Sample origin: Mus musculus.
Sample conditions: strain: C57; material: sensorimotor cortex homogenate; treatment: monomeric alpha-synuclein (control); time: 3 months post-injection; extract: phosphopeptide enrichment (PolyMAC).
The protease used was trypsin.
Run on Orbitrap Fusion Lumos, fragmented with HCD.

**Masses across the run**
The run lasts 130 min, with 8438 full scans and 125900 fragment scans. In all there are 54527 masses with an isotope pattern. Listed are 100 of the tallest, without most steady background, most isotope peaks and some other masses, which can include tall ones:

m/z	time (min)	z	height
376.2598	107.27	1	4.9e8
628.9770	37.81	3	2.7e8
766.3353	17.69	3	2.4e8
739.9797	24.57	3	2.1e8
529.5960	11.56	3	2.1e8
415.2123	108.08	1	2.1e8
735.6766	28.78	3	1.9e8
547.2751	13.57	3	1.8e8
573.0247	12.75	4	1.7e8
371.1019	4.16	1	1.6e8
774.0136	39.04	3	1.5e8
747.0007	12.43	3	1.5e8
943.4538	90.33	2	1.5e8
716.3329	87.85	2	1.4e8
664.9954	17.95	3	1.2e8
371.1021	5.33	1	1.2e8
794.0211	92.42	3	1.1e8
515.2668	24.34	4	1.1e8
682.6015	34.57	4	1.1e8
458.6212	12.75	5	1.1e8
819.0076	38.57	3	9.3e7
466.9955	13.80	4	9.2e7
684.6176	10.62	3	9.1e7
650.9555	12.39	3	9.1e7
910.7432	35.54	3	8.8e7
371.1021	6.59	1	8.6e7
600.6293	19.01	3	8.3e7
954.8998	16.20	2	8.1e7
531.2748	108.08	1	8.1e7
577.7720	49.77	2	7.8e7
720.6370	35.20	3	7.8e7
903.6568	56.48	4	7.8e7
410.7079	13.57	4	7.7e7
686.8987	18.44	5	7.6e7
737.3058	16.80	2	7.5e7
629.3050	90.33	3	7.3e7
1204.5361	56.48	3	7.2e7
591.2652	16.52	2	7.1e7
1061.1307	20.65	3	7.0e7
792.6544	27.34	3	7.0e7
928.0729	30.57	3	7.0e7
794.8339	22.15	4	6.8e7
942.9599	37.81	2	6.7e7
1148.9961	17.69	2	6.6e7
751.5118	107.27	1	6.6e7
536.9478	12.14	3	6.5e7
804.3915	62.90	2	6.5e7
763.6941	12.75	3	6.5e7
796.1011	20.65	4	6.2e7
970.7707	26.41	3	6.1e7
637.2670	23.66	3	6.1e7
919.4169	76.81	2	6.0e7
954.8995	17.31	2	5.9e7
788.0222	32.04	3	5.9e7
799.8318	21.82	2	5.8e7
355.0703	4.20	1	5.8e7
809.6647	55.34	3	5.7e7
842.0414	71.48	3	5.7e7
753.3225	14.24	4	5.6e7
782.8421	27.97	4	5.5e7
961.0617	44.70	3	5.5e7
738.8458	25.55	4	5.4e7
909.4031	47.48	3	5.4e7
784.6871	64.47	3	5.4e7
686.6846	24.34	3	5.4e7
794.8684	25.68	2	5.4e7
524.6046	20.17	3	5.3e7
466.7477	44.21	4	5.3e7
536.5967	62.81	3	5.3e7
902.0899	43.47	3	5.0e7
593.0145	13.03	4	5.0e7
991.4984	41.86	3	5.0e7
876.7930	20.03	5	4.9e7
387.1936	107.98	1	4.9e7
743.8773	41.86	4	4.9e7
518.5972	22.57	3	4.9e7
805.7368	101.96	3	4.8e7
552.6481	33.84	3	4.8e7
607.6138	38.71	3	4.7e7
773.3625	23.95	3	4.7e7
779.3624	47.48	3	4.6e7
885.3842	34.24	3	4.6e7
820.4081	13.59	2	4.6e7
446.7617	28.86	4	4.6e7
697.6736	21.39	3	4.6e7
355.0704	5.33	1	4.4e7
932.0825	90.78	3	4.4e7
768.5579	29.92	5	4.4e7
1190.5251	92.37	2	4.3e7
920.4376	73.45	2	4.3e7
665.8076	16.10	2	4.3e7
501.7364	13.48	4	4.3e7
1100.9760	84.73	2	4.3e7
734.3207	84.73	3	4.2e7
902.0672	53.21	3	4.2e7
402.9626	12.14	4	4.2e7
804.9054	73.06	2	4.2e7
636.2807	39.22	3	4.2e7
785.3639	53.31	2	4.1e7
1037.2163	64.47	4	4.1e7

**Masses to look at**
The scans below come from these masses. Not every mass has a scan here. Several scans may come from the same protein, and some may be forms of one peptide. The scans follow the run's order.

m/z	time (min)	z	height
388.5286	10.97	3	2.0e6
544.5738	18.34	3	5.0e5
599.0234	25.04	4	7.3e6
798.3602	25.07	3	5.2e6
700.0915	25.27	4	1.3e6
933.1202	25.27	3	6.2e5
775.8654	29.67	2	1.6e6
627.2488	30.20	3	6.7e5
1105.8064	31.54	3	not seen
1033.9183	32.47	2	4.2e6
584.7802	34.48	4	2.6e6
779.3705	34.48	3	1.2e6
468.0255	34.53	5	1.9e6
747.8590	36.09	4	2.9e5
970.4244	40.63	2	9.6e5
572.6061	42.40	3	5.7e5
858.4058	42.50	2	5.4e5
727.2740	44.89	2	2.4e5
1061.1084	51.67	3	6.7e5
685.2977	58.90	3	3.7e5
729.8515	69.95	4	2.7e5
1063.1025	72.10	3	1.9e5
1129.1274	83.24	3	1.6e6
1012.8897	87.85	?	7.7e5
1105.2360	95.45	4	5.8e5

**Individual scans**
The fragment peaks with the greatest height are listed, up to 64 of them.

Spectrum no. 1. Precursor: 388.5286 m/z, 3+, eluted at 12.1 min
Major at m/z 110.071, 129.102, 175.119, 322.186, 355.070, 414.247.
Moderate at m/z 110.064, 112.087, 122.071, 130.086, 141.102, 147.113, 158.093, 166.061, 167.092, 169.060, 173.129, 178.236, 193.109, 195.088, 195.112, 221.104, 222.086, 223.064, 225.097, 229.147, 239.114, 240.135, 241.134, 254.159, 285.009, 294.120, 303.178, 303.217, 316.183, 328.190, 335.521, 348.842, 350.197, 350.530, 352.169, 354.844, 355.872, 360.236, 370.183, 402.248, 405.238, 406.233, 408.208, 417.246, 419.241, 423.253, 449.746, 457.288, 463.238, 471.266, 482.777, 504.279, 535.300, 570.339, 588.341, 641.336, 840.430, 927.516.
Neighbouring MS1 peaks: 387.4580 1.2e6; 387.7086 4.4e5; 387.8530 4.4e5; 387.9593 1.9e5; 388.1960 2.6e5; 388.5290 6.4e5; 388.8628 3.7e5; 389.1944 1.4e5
Labelled peaks: y1 = 175.119, y2 = 303.178, y3 = 402.248, y7^2+ = 463.238, y8^3+ = 354.844, b2 = 239.114, y1-17 = 158.093, y4-98 = 471.266, y5-98 = 570.339, y7-98^2+ = 414.247, y8-98^2+ = 482.777, b2-18 = 221.104, precursor-98^3+ = 355.872, imm H = 110.071, imm R-17 = 112.087
Top candidate: THTRVS[Phospho]VQR (prob. 85%) / THT[Phospho]RVSVQR (prob. 10%)

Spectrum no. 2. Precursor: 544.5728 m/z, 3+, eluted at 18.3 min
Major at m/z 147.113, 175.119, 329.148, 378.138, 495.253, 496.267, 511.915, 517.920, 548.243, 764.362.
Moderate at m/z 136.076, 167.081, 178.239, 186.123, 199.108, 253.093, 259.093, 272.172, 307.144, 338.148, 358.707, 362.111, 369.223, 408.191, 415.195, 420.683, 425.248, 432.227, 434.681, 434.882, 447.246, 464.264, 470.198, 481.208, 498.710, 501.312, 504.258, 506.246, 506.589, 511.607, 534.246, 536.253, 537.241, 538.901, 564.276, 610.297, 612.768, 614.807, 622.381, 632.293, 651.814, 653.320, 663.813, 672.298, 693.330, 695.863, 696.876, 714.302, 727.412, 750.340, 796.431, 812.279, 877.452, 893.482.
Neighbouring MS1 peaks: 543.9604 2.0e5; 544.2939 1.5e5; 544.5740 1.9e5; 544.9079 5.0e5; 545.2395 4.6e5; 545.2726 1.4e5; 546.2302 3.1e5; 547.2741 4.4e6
Labelled peaks: y1 = 147.113, y2 = 307.144, y3 = 408.191, y4 = 537.241, y6 = 693.330, y7 = 764.362, y8 = 877.452, b5^2+ = 378.138, b6^2+ = 434.681, b7^2+ = 470.198, b8^2+ = 498.710, b9^2+ = 548.243, b10^2+ = 612.768, b5-98^2+ = 329.148, precursor-98^3+ = 511.915, precursor-17^3+ = 538.901
Top candidate: RRS[Phospho]C[Carbamidomethyl]DLAGVETC[Carbamidomethyl]K (prob. 99%)

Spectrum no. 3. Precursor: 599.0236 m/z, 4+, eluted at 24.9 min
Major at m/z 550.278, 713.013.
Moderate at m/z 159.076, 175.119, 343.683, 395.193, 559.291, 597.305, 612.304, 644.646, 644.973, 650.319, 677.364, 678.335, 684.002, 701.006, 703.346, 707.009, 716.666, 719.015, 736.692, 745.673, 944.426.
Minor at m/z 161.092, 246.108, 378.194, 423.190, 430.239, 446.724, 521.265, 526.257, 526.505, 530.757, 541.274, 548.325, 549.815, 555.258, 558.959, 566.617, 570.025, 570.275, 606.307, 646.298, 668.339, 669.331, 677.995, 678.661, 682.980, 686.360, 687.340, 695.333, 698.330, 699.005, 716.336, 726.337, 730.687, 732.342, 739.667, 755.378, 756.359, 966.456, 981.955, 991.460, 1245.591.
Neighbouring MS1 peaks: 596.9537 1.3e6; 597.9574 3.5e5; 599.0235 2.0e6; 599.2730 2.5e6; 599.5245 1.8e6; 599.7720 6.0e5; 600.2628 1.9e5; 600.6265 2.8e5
Labelled peaks: y1 = 175.119, y5 = 686.360, y5^2+ = 343.683, y10^2+ = 646.298, y15^3+ = 644.973, y16^3+ = 682.980, y17^3+ = 716.666, y18^3+ = 745.673, b2 = 159.076, b3 = 246.108, y5-18 = 668.339, y5-17 = 669.331, y6-98 = 755.378, y6-98^2+ = 378.194, y7-98^2+ = 446.724, y10-98^2+ = 597.305, y12-98^2+ = 703.346
Top candidate: SASTNC[Carbamidomethyl]LRPDTSLHS[Phospho]PERER (prob. 98%)

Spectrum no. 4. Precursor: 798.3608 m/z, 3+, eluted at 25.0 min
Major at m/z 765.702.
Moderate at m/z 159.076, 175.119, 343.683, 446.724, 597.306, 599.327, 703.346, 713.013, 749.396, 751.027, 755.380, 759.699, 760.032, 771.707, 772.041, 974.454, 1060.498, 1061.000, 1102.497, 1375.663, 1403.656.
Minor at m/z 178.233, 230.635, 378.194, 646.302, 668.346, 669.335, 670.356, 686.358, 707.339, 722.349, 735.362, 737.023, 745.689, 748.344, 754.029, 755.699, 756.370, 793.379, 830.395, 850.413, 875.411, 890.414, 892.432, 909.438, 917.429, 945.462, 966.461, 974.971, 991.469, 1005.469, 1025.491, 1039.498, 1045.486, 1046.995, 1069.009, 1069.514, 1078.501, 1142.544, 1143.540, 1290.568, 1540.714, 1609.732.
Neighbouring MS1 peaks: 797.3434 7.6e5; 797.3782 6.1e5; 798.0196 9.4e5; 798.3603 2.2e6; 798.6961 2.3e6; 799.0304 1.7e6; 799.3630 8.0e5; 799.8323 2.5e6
The same neutral mass as scan 3, at another charge and at about the same time. Recurring here: that scan's b2, y1, y5 and y5^2+.
Labelled peaks: y1 = 175.119, y3^2+ = 230.635, y5 = 686.358, y5^2+ = 343.683, b2 = 159.076, b8 = 890.414, b10 = 1102.497, b12 = 1290.568, b13 = 1403.656, b14 = 1540.714, y5-18 = 668.346, y5-17 = 669.335, y6-98 = 755.380, y6-98^2+ = 378.194, y7-98 = 892.432, y7-98^2+ = 446.724, y10-98^2+ = 597.306, y12-98^2+ = 703.346, y16-98^2+ = 974.971, y17-98^2+ = 1025.491, y18-98^2+ = 1069.009, b15-98 = 1609.732, b19-98^2+ = 1061.000, a13 = 1375.663, precursor-98^3+ = 765.702, y18-98^2+ isotope = 1069.514
Top candidate: SASTNC[Carbamidomethyl]LRPDTSLHS[Phospho]PERER (prob. 99%)

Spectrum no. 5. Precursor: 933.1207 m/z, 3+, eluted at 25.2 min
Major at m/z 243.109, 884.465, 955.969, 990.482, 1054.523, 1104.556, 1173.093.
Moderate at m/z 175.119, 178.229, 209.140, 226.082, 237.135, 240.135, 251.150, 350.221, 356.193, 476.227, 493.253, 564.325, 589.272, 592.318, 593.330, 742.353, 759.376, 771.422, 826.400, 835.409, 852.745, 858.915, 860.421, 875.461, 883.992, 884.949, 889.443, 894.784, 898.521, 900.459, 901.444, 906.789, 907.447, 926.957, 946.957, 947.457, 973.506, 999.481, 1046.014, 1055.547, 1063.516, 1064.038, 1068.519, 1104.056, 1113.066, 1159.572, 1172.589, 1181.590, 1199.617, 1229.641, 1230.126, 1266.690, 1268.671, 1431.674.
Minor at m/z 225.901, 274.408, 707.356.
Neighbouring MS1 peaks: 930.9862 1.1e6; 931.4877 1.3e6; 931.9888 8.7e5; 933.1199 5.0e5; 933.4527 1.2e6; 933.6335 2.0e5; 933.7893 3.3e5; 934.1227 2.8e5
Labelled peaks: y1 = 175.119, y7 = 759.376, y8 = 860.421, y9 = 973.506, y11 = 1159.572, y14 = 1431.674, y16^2+ = 858.915, y17^2+ = 907.447, y18^2+ = 955.969, b2 = 243.109, b3 = 356.193, b4 = 493.253, b5 = 592.318, b19^2+ = 1068.519, y7-17 = 742.353, y18-18^2+ = 946.957, y18-17^2+ = 947.457, y19-98^2+ = 990.482, y20-98^2+ = 1054.523, y21-98^2+ = 1104.056, y22-98^2+ = 1172.589, b2-17 = 226.082, b4-17 = 476.227, b9-18 = 1063.516, b11-98 = 1268.671, a5 = 564.325, precursor-98^3+ = 900.459, internal HV-28 = 209.140, internal HV = 237.135, internal IH = 251.150, internal IHV = 350.221, y21-98^2+ isotope = 1104.556, y22-98^2+ isotope = 1173.093
Top candidate: NQIHVKS[Phospho]PPREGSQGELTPANSQSR (prob. 99%)

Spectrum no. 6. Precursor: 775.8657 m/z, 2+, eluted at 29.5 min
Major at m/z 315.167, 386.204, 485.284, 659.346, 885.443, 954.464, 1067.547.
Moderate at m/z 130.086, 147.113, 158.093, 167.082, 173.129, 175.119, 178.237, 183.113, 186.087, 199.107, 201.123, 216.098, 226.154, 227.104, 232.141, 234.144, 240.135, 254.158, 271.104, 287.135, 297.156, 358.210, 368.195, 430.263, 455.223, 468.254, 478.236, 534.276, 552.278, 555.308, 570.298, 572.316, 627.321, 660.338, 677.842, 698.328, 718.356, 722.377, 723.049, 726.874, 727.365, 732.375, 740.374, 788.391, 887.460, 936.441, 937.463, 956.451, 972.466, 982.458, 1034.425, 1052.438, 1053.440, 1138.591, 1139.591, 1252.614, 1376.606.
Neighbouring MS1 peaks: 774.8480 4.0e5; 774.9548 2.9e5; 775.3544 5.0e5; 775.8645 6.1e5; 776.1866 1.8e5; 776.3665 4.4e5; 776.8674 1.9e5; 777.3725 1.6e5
Labelled peaks: y1 = 175.119, y2 = 232.141, y5 = 485.284, y6 = 572.316, y7 = 659.346, y8 = 788.391, y9 = 885.443, y10 = 1052.438, b2 = 201.123, b3 = 315.167, b4 = 386.204, b14 = 1376.606, y1-17 = 158.093, y5-17 = 468.254, y10-98 = 954.464, y10-18 = 1034.425, y11-98 = 1067.547, y11-98^2+ = 534.276, y12-98 = 1138.591, b2-18 = 183.113, b3-18 = 297.156, b4-18 = 368.195, a2 = 173.129, a4 = 358.210, precursor-98^2+ = 726.874, internal NA = 186.087, internal PE-28 = 199.107, internal TN = 216.098, internal PE = 227.104, internal TNA = 287.135, y12-98 isotope = 1139.591
Top candidate: VTNAIS[Phospho]PESSPGVGR (prob. 99%)

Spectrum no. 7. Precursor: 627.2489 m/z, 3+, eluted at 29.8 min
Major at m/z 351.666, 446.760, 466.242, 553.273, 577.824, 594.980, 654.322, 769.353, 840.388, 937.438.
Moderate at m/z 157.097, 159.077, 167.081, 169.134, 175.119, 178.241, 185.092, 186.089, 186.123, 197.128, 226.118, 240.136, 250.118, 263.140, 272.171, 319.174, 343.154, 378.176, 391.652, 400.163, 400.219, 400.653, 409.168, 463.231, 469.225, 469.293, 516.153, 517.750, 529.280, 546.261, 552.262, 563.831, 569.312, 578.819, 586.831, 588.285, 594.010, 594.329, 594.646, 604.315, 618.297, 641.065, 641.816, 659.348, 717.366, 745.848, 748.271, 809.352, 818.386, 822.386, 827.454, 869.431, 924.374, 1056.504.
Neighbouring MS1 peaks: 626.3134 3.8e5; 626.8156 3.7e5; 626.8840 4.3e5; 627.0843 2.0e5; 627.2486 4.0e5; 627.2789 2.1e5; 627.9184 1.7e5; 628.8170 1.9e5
Labelled peaks: y1 = 175.119, y3 = 319.174, y4 = 466.242, y5 = 553.273, y6 = 654.322, y7 = 769.353, y8 = 840.388, y9 = 937.438, y9^2+ = 469.225, y10^2+ = 517.750, b2 = 186.089, y8-18 = 822.386, y11-98^2+ = 552.262, b7-98 = 748.271
Top candidate: QGS[Phospho]PTQS[Phospho]PPADTSFGSR (prob. 80%) / QGSPT[Phospho]QS[Phospho]PPADTSFGSR (prob. 15%)

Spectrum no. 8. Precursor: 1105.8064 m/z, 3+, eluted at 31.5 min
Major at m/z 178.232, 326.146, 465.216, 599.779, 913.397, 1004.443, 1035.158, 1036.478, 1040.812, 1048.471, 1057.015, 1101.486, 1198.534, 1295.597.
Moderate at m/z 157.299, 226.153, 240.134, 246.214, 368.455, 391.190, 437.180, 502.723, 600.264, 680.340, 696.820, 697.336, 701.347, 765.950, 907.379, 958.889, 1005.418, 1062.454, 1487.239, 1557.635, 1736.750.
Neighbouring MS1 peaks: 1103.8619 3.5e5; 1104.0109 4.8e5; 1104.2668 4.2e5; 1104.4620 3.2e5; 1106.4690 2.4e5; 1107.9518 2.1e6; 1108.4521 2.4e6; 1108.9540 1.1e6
Labelled peaks: y4 = 465.216, y8 = 907.379, y9 = 1004.443, y9^2+ = 502.723, y10 = 1101.486, y11 = 1198.534, y11^2+ = 599.779, y12 = 1295.597, y13^2+ = 696.820, y19^2+ = 1036.478, b4-98 = 437.180, b16-98^2+ = 913.397, internal PPREEA = 680.340
Top candidate: [Gln->pyro-Glu]-QQS[Phospho]QPTKESS[Phospho]PPREEAPPPPPPTEDSC[Carbamidomethyl]AK (prob. 45%) / [Gln->pyro-Glu]-QQSQPTKES[Phospho]S[Phospho]PPREEAPPPPPPTEDSC[Carbamidomethyl]AK (prob. 15%) / [Gln->pyro-Glu]-QQSQPT[Phospho]KESS[Phospho]PPREEAPPPPPPTEDSC[Carbamidomethyl]AK (prob. 10%) / [Gln->pyro-Glu]-QQS[Phospho]QPTKES[Phospho]SPPREEAPPPPPPTEDSC[Carbamidomethyl]AK (prob. 10%)

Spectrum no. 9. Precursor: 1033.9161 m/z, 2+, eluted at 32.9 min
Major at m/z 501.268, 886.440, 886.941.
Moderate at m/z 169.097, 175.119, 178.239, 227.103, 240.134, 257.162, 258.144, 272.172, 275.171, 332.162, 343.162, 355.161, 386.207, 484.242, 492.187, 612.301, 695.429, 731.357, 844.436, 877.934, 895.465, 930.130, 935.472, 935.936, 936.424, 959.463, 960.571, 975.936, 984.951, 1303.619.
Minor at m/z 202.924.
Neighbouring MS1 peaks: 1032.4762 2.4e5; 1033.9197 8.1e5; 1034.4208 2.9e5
Labelled peaks: y2 = 275.171, y4 = 501.268, y6 = 731.357, y7 = 844.436, y8 = 959.463, b4 = 343.162, y2-18 = 257.162, y2-17 = 258.144, y3-18 = 386.207, y4-17 = 484.242, y5-18 = 612.301, y12-98 = 1303.619, internal PAY = 332.162, internal PEQ = 355.161, internal PAYC[Carbamidomethyl] = 492.187
Top candidate: SSPAYC[Carbamidomethyl]TS[Phospho]SSDITEPEQK (prob. 35%) / SSPAYC[Carbamidomethyl]TSS[Phospho]SDITEPEQK (prob. 20%) / SSPAYC[Carbamidomethyl]T[Phospho]SSSDITEPEQK (prob. 15%) / SSPAYC[Carbamidomethyl]TSSS[Phospho]DITEPEQK (prob. 15%)

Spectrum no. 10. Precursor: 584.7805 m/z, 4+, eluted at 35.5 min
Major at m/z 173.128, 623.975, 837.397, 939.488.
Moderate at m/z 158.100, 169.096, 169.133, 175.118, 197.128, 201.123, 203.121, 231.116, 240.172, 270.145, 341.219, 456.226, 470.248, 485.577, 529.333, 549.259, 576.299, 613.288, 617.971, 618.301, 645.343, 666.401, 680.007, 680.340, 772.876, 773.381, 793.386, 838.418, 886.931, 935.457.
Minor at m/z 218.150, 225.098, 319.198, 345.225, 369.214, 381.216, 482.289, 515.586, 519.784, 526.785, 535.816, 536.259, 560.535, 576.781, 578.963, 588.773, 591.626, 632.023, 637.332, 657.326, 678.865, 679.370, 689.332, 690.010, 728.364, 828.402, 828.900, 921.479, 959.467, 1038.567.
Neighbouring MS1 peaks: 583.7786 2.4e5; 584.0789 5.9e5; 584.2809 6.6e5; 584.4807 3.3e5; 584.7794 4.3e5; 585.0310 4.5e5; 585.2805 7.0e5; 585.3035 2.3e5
Labelled peaks: y1 = 175.118, y3 = 345.225, y5 = 645.343, y7^2+ = 456.226, y9^2+ = 549.259, y13^2+ = 772.876, y13^3+ = 515.586, y14^2+ = 837.397, y15^2+ = 886.931, y15^3+ = 591.626, y16^2+ = 935.457, y16^3+ = 623.975, b2 = 201.123, b3-98 = 270.145, b4-98 = 369.214, a2 = 173.128, internal VP-28 = 169.133, internal VP = 197.128, y13^2+ isotope = 773.381
Top candidate: TVS[Phospho]VPVEGRPHGEHEYHLGR (prob. 95%)

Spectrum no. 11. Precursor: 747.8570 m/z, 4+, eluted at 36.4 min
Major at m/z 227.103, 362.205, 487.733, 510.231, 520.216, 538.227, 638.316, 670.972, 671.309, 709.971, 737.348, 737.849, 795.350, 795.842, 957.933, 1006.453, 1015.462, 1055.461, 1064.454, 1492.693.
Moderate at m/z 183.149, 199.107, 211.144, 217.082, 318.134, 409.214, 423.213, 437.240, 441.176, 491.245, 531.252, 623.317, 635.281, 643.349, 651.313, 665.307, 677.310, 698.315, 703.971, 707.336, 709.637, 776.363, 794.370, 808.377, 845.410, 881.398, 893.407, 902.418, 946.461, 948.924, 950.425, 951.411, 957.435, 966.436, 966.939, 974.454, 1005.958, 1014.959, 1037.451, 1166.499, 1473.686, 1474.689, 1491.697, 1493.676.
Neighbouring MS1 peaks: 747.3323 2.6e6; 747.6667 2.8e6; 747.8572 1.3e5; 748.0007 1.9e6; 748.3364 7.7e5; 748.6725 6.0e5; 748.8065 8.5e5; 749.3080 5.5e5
Labelled peaks: y3 = 362.205, y4 = 491.245, y5 = 638.316, y14^2+ = 795.350, y19^3+ = 709.637, b2 = 211.144, y6-98 = 707.336, y7-98 = 794.370, y8-98 = 881.398, y10-98 = 1055.461, y14-98 = 1491.697, y18-98^2+ = 966.436, y19-98^2+ = 1014.959, a2 = 183.149, internal PPLE = 437.240, internal ESSH = 441.176, internal PESSH = 538.227, internal PESSHP = 635.281, y18-98^2+ isotope = 966.939, y14-98 isotope = 1492.693
Top candidate: PIGDIPRIPESSHPPLESSSSS[Phospho]FESQK (prob. 70%) / PIGDIPRIPESSHPPLESSSS[Phospho]SFESQK (prob. 10%)

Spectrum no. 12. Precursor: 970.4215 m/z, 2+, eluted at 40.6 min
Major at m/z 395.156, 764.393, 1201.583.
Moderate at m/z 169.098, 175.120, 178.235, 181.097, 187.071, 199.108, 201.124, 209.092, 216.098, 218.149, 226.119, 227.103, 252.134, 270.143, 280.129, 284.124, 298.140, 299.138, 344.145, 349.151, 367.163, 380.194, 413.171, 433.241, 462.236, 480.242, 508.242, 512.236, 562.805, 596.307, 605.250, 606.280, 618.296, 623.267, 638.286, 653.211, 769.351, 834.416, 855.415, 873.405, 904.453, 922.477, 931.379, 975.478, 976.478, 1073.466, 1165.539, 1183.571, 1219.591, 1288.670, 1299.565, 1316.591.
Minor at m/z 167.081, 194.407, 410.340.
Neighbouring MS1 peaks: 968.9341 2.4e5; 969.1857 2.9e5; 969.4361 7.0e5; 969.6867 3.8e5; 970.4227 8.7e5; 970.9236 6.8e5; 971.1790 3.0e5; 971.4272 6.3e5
Labelled peaks: y2 = 218.149, y4 = 433.241, y5 = 596.307, y7 = 764.393, y10 = 1073.466, y12 = 1299.565, b2 = 227.103, b3 = 298.140, b4 = 413.171, y2-17 = 201.124, y9-98 = 904.453, y12-98 = 1201.583, b2-18 = 209.092, b3-18 = 280.129, b4-18 = 395.156, b5-18 = 508.242, b6-18 = 623.267, a2 = 199.108, a3 = 270.143, internal PA = 169.098, internal AD = 187.071, internal SQ = 216.098, internal PAD = 284.124, internal DLD = 344.145, internal PADLD = 512.236
Top candidate: EPADLDPEAAS[Phospho]PAYSQAK (prob. 99%)

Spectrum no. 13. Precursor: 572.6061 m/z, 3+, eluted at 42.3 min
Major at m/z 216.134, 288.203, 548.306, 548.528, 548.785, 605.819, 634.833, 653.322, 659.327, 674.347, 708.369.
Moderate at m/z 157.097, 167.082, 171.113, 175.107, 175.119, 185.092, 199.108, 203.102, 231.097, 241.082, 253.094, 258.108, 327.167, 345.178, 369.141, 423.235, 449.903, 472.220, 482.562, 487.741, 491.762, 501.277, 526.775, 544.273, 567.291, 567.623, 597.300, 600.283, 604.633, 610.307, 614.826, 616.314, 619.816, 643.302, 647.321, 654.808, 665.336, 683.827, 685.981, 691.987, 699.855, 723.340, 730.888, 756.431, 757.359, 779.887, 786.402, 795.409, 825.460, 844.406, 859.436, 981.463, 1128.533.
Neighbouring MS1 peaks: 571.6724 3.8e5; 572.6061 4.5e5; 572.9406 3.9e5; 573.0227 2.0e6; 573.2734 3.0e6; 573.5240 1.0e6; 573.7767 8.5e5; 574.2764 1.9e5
Labelled peaks: y1 = 175.119, y2 = 288.203, y6 = 756.431, y11^2+ = 683.827, y12^2+ = 757.359, b2 = 203.102, y7-98 = 825.460, y11-98^2+ = 634.833, y12-98^2+ = 708.369, b2-18 = 185.092, b10-98^2+ = 544.273, a2 = 175.107
Top candidate: TTFSENLS[Phospho]PKQDIR (prob. 95%)

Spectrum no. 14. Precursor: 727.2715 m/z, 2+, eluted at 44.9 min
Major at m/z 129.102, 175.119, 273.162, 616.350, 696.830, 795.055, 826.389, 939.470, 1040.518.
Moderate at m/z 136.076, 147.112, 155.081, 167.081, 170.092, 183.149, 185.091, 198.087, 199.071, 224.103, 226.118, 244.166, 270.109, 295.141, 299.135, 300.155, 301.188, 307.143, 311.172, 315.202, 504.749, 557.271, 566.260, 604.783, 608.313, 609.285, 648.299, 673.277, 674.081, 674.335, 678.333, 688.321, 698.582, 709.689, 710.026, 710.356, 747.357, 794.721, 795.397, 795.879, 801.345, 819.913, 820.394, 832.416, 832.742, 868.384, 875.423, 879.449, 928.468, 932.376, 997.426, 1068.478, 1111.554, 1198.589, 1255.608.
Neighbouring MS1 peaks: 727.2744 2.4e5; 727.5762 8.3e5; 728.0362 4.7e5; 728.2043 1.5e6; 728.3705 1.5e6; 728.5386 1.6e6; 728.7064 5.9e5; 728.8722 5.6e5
Labelled peaks: y1 = 175.119, y5 = 673.277, y6 = 801.345, y7 = 932.376, b2 = 155.081, y7-64 = 868.384, y8-64 = 997.426, b3-98 = 224.103, b4-98 = 295.141, imm Y = 136.076
Top candidate: GPS[Phospho]AEMQGYM[Oxidation]MR (prob. 45%) / GPS[Phospho]AEMQGYMM[Oxidation]R (prob. 40%)

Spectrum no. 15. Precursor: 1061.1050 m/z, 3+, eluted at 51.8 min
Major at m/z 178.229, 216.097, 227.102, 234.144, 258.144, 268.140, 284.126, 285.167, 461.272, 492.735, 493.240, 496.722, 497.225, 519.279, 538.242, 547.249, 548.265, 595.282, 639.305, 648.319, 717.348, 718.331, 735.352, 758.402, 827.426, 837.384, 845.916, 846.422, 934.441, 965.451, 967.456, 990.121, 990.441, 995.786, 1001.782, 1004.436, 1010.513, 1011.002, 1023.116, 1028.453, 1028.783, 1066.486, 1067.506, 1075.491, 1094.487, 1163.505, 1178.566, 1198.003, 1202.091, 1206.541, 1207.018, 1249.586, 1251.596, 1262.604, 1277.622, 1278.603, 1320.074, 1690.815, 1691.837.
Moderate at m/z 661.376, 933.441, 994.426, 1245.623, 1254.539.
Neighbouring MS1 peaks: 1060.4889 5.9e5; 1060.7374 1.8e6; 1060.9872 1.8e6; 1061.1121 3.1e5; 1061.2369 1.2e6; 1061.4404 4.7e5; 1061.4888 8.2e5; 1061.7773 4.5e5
Labelled peaks: y2 = 234.144, y4 = 461.272, y6 = 661.376, y18-17^2+ = 1066.486, y20-18^2+ = 1207.018, precursor-98^3+ = 1028.453, precursor-98^3+ isotope = 1028.783
Top candidate: NVRS[Phospho]DVS[Phospho]DQEEDEESERC[Carbamidomethyl]PVSINLSK (prob. 40%) / NVRS[Phospho]DVSDQEEDEES[Phospho]ERC[Carbamidomethyl]PVSINLSK (prob. 10%) / NVRSDVS[Phospho]DQEEDEES[Phospho]ERC[Carbamidomethyl]PVSINLSK (prob. 5%)

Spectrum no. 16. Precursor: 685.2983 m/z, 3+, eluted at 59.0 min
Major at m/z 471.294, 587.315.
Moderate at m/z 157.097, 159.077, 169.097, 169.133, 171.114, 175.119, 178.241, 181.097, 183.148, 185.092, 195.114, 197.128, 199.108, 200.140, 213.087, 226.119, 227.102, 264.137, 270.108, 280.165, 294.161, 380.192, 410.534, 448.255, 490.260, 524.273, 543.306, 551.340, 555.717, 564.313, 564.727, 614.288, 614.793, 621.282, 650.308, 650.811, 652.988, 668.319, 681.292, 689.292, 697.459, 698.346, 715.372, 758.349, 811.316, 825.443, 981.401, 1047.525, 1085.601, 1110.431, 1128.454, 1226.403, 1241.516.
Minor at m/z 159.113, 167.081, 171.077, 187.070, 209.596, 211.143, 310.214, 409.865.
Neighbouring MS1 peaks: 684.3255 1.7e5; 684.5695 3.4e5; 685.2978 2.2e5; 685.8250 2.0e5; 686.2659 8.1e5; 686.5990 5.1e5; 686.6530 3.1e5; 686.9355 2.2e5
Labelled peaks: y1 = 175.119, y4 = 490.260, y5 = 587.315, y5^2+ = 294.161, y6 = 715.372, b10 = 1226.403, y6-17 = 698.346, b3-98 = 270.108, b7-98 = 811.316, b10-98 = 1128.454, b10-98^2+ = 564.727, b11-98 = 1241.516
Top candidate: S[Phospho]AEC[Carbamidomethyl]LHMTSELQPSLDR (prob. 55%) / SAEC[Carbamidomethyl]LHMTS[Phospho]ELQPSLDR (prob. 20%) / SAEC[Carbamidomethyl]LHMT[Phospho]SELQPSLDR (prob. 10%)

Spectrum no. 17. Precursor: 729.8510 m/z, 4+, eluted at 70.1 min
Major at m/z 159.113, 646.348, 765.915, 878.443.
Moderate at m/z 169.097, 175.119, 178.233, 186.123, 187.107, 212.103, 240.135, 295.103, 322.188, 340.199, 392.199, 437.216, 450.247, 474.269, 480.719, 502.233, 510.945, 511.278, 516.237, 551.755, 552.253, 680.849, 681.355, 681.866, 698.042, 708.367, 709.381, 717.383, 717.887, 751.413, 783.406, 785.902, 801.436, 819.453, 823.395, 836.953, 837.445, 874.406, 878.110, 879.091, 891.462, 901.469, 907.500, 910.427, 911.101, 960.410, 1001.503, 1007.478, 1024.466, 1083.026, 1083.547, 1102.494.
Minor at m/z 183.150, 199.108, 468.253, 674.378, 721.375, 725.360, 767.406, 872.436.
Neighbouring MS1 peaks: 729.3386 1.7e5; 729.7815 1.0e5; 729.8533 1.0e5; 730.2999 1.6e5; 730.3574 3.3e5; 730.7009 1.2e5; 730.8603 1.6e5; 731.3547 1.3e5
Labelled peaks: y1 = 175.119, y8 = 891.462, y11^2+ = 646.348, y12^2+ = 681.866, y13^2+ = 717.383, y14^2+ = 765.915, y14^3+ = 510.945, y15^2+ = 801.436, y16^2+ = 836.953, y17^2+ = 901.469, b2 = 187.107, y13-18^2+ = 708.367, y19-98^2+ = 1001.503, y20-98^2+ = 1083.026, b2-18 = 169.097, a2 = 159.113, precursor-18^4+ = 725.360, internal GK = 186.123, internal PGG = 212.103, internal AAP = 240.135, internal PGGK = 340.199, internal PGGKQ = 468.253, y14^3+ isotope = 511.278, y13^2+ isotope = 717.887
Top candidate: SVPGGKQYS[Phospho]MEAAPAAPFRPSQGFLSR (prob. 80%) / SVPGGKQY[Phospho]SMEAAPAAPFRPSQGFLSR (prob. 5%)

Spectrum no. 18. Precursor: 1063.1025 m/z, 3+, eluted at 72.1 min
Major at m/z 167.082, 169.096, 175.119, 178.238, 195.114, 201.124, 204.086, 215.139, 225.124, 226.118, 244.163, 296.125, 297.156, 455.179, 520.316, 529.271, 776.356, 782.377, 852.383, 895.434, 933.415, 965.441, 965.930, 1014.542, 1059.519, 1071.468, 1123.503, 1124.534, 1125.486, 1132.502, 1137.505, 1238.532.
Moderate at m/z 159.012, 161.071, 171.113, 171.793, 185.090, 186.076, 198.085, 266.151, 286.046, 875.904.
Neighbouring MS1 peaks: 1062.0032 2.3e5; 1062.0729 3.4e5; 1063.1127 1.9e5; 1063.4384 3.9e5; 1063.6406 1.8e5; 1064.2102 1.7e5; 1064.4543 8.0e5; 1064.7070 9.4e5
Labelled peaks: none made
Top candidate: unassigned

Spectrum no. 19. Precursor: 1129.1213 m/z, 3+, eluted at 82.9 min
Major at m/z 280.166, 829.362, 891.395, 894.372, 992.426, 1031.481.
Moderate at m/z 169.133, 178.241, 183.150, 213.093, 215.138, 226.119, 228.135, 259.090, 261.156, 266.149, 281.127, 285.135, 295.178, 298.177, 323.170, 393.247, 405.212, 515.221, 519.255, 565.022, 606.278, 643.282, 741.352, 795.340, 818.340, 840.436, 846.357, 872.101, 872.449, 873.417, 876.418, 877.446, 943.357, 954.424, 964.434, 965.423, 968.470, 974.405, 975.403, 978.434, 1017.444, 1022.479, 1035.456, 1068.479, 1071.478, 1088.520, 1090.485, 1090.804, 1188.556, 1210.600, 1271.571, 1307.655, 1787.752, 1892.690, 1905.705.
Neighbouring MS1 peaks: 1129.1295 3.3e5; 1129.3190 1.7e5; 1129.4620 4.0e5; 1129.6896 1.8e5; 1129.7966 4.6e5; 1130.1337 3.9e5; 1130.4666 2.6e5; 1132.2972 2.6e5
Labelled peaks: y3 = 261.156, y5 = 405.212, y7 = 519.255, y8 = 606.278, y13 = 891.395, y14 = 978.434, y15 = 1035.456, b2 = 285.135, b4 = 515.221, b5 = 643.282, b6 = 829.362, b7 = 992.426, b9 = 1188.556, y15-18 = 1017.444, y25-98^2+ = 943.357, b7-18 = 974.405, b7-17 = 975.403, b8-18 = 1071.478, b10-18 = 1271.571, b12-18^2+ = 741.352, a7 = 964.434, internal PVT-18 = 280.166, internal PVT = 298.177
Top candidate: HFTEQWYPVTLPTGS[Phospho]GGS[Phospho]GGMGSGGGGGSGGGSGGK (prob. 20%) / HFTEQWYPVTLPT[Phospho]GSGGS[Phospho]GGMGSGGGGGSGGGSGGK (prob. 15%) / HFTEQWYPVT[Phospho]LPTGSGGS[Phospho]GGMGSGGGGGSGGGSGGK (prob. 15%) / HFTEQWYPVTLPT[Phospho]GS[Phospho]GGSGGMGSGGGGGSGGGSGGK (prob. 10%)

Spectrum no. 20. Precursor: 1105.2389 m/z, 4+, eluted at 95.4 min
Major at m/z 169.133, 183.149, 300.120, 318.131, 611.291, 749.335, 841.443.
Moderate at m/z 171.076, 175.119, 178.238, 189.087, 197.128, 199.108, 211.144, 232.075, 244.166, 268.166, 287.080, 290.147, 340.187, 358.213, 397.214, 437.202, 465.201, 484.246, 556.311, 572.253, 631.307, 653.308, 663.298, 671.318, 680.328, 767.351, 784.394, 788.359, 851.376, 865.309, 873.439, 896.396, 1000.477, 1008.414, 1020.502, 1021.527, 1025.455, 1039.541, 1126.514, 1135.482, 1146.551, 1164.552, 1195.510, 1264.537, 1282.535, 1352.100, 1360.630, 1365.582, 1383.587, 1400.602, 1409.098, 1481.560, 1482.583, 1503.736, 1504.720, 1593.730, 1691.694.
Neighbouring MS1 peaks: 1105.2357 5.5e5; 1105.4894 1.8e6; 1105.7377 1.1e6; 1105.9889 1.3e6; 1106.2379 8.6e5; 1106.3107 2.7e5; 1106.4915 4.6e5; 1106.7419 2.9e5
Labelled peaks: y1 = 175.119, y2 = 290.147, y5 = 611.291, y12 = 1481.560, y14 = 1691.694, b2 = 189.087, b3 = 318.131, b4 = 465.201, b6 = 663.298, b8 = 873.439, b9 = 1020.502, b11 = 1164.552, b14 = 1503.736, y7-98 = 767.351, y8-98 = 896.396, y11-98 = 1282.535, y12-98 = 1383.587, y14-98 = 1593.730, y22-98^2+ = 1195.510, y26-98^2+ = 1409.098, b2-18 = 171.076, b3-18 = 300.120, b11-18 = 1146.551, a4 = 437.202, internal PV-28 = 169.133, internal PL-28 = 183.149, internal PV = 197.128, internal PT = 199.108, internal PL = 211.144, internal AC[Carbamidomethyl] = 232.075, internal GPL = 268.166, internal PLE = 340.187, internal PLF = 358.213, internal PTPLF = 556.311, internal PVAC[Carbamidomethyl]GS = 572.253
Top candidate: TSEFPTPLFSGPLEPVAC[Carbamidomethyl]GSVISEGS[Phospho]PLTEQEESS[Phospho]PSHDR (prob. 30%) / TSEFPTPLFSGPLEPVAC[Carbamidomethyl]GS[Phospho]VISEGSPLTEQEESS[Phospho]PSHDR (prob. 25%) / TSEFPTPLFSGPLEPVAC[Carbamidomethyl]GSVIS[Phospho]EGSPLTEQEESS[Phospho]PSHDR (prob. 20%) / TSEFPTPLFSGPLEPVAC[Carbamidomethyl]GSVISEGS[Phospho]PLTEQEES[Phospho]SPSHDR (prob. 5%)

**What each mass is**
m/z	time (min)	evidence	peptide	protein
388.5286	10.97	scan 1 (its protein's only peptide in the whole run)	THTRVS[Phospho]VQR (site uncertain)	Rps2 (rests on one peptide)
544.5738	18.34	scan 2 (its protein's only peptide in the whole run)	RRS[Phospho]C[Carbamidomethyl]DLAGVETC[Carbamidomethyl]K	Lcmt1 (rests on one peptide)
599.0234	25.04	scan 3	SASTNC[Carbamidomethyl]LRPDTSLHS[Phospho]PERER	Rims1
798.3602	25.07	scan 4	SASTNC[Carbamidomethyl]LRPDTSLHS[Phospho]PERER	Rims1
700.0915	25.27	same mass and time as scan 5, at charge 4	NQIHVKS[Phospho]PPREGSQGELTPANSQSR	Gps1
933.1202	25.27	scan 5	NQIHVKS[Phospho]PPREGSQGELTPANSQSR	Gps1
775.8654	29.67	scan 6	VTNAIS[Phospho]PESSPGVGR	Pcm1
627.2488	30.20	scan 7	QGS[Phospho]PTQS[Phospho]PPADTSFGSR (site uncertain)	Rims1
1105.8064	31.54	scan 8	[Gln->pyro-Glu]-QQS[Phospho]QPTKESS[Phospho]PPREEAPPPPPPTEDSC[Carbamidomethyl]AK (only a guess)	Satb2, if the peptide is right
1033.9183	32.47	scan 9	SSPAYC[Carbamidomethyl]TS[Phospho]SSDITEPEQK (site uncertain)	Syngap1
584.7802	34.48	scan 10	TVS[Phospho]VPVEGRPHGEHEYHLGR	Syngap1
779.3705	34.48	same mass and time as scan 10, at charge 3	TVS[Phospho]VPVEGRPHGEHEYHLGR	Syngap1
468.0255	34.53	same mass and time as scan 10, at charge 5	TVS[Phospho]VPVEGRPHGEHEYHLGR	Syngap1
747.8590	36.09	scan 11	PIGDIPRIPESSHPPLESSSSS[Phospho]FESQK (uncertain)	Rims1, if the peptide is right
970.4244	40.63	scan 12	EPADLDPEAAS[Phospho]PAYSQAK	Myo18a
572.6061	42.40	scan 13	TTFSENLS[Phospho]PKQDIR	Bltp1
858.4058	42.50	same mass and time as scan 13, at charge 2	TTFSENLS[Phospho]PKQDIR	Bltp1
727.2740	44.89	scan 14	GPS[Phospho]AEMQGYM[Oxidation]MR (site uncertain)	Syngap1
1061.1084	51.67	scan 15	NVRS[Phospho]DVS[Phospho]DQEEDEESERC[Carbamidomethyl]PVSINLSK (only a guess)	Pcm1, if the peptide is right
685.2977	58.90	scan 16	S[Phospho]AEC[Carbamidomethyl]LHMTSELQPSLDR (site uncertain)	Rims1
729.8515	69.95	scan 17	SVPGGKQYS[Phospho]MEAAPAAPFRPSQGFLSR (site uncertain)	Syngap1
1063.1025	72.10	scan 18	unassigned	-
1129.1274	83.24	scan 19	HFTEQWYPVTLPTGS[Phospho]GGS[Phospho]GGMGSGGGGGSGGGSGGK (only a guess)	Syngap1, if the peptide is right
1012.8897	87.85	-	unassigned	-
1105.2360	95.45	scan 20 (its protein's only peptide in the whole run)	TSEFPTPLFSGPLEPVAC[Carbamidomethyl]GSVISEGS[Phospho]PLTEQEESS[Phospho]PSHDR (only a guess)	Srpk2, if the peptide is right (rests on one peptide)

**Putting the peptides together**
- Scans 3, 4, 7 and 16: 3 peptides of Regulating synaptic membrane exocytosis protein 1 (Rims1, Q99NE5). These scans cover residues 866-882, 885-904 and 1021-1037 of its 1463 residues. Scan 11 may belong here too.
- Scans 9, 10, 14 and 17: 4 peptides of Ras/Rap GTPase-activating protein SynGAP (Syngap1, F6SEU4). These scans cover residues 85-104, 109-135, 750-761 and 816-833 of its 1340 residues. Scan 19 may belong here too.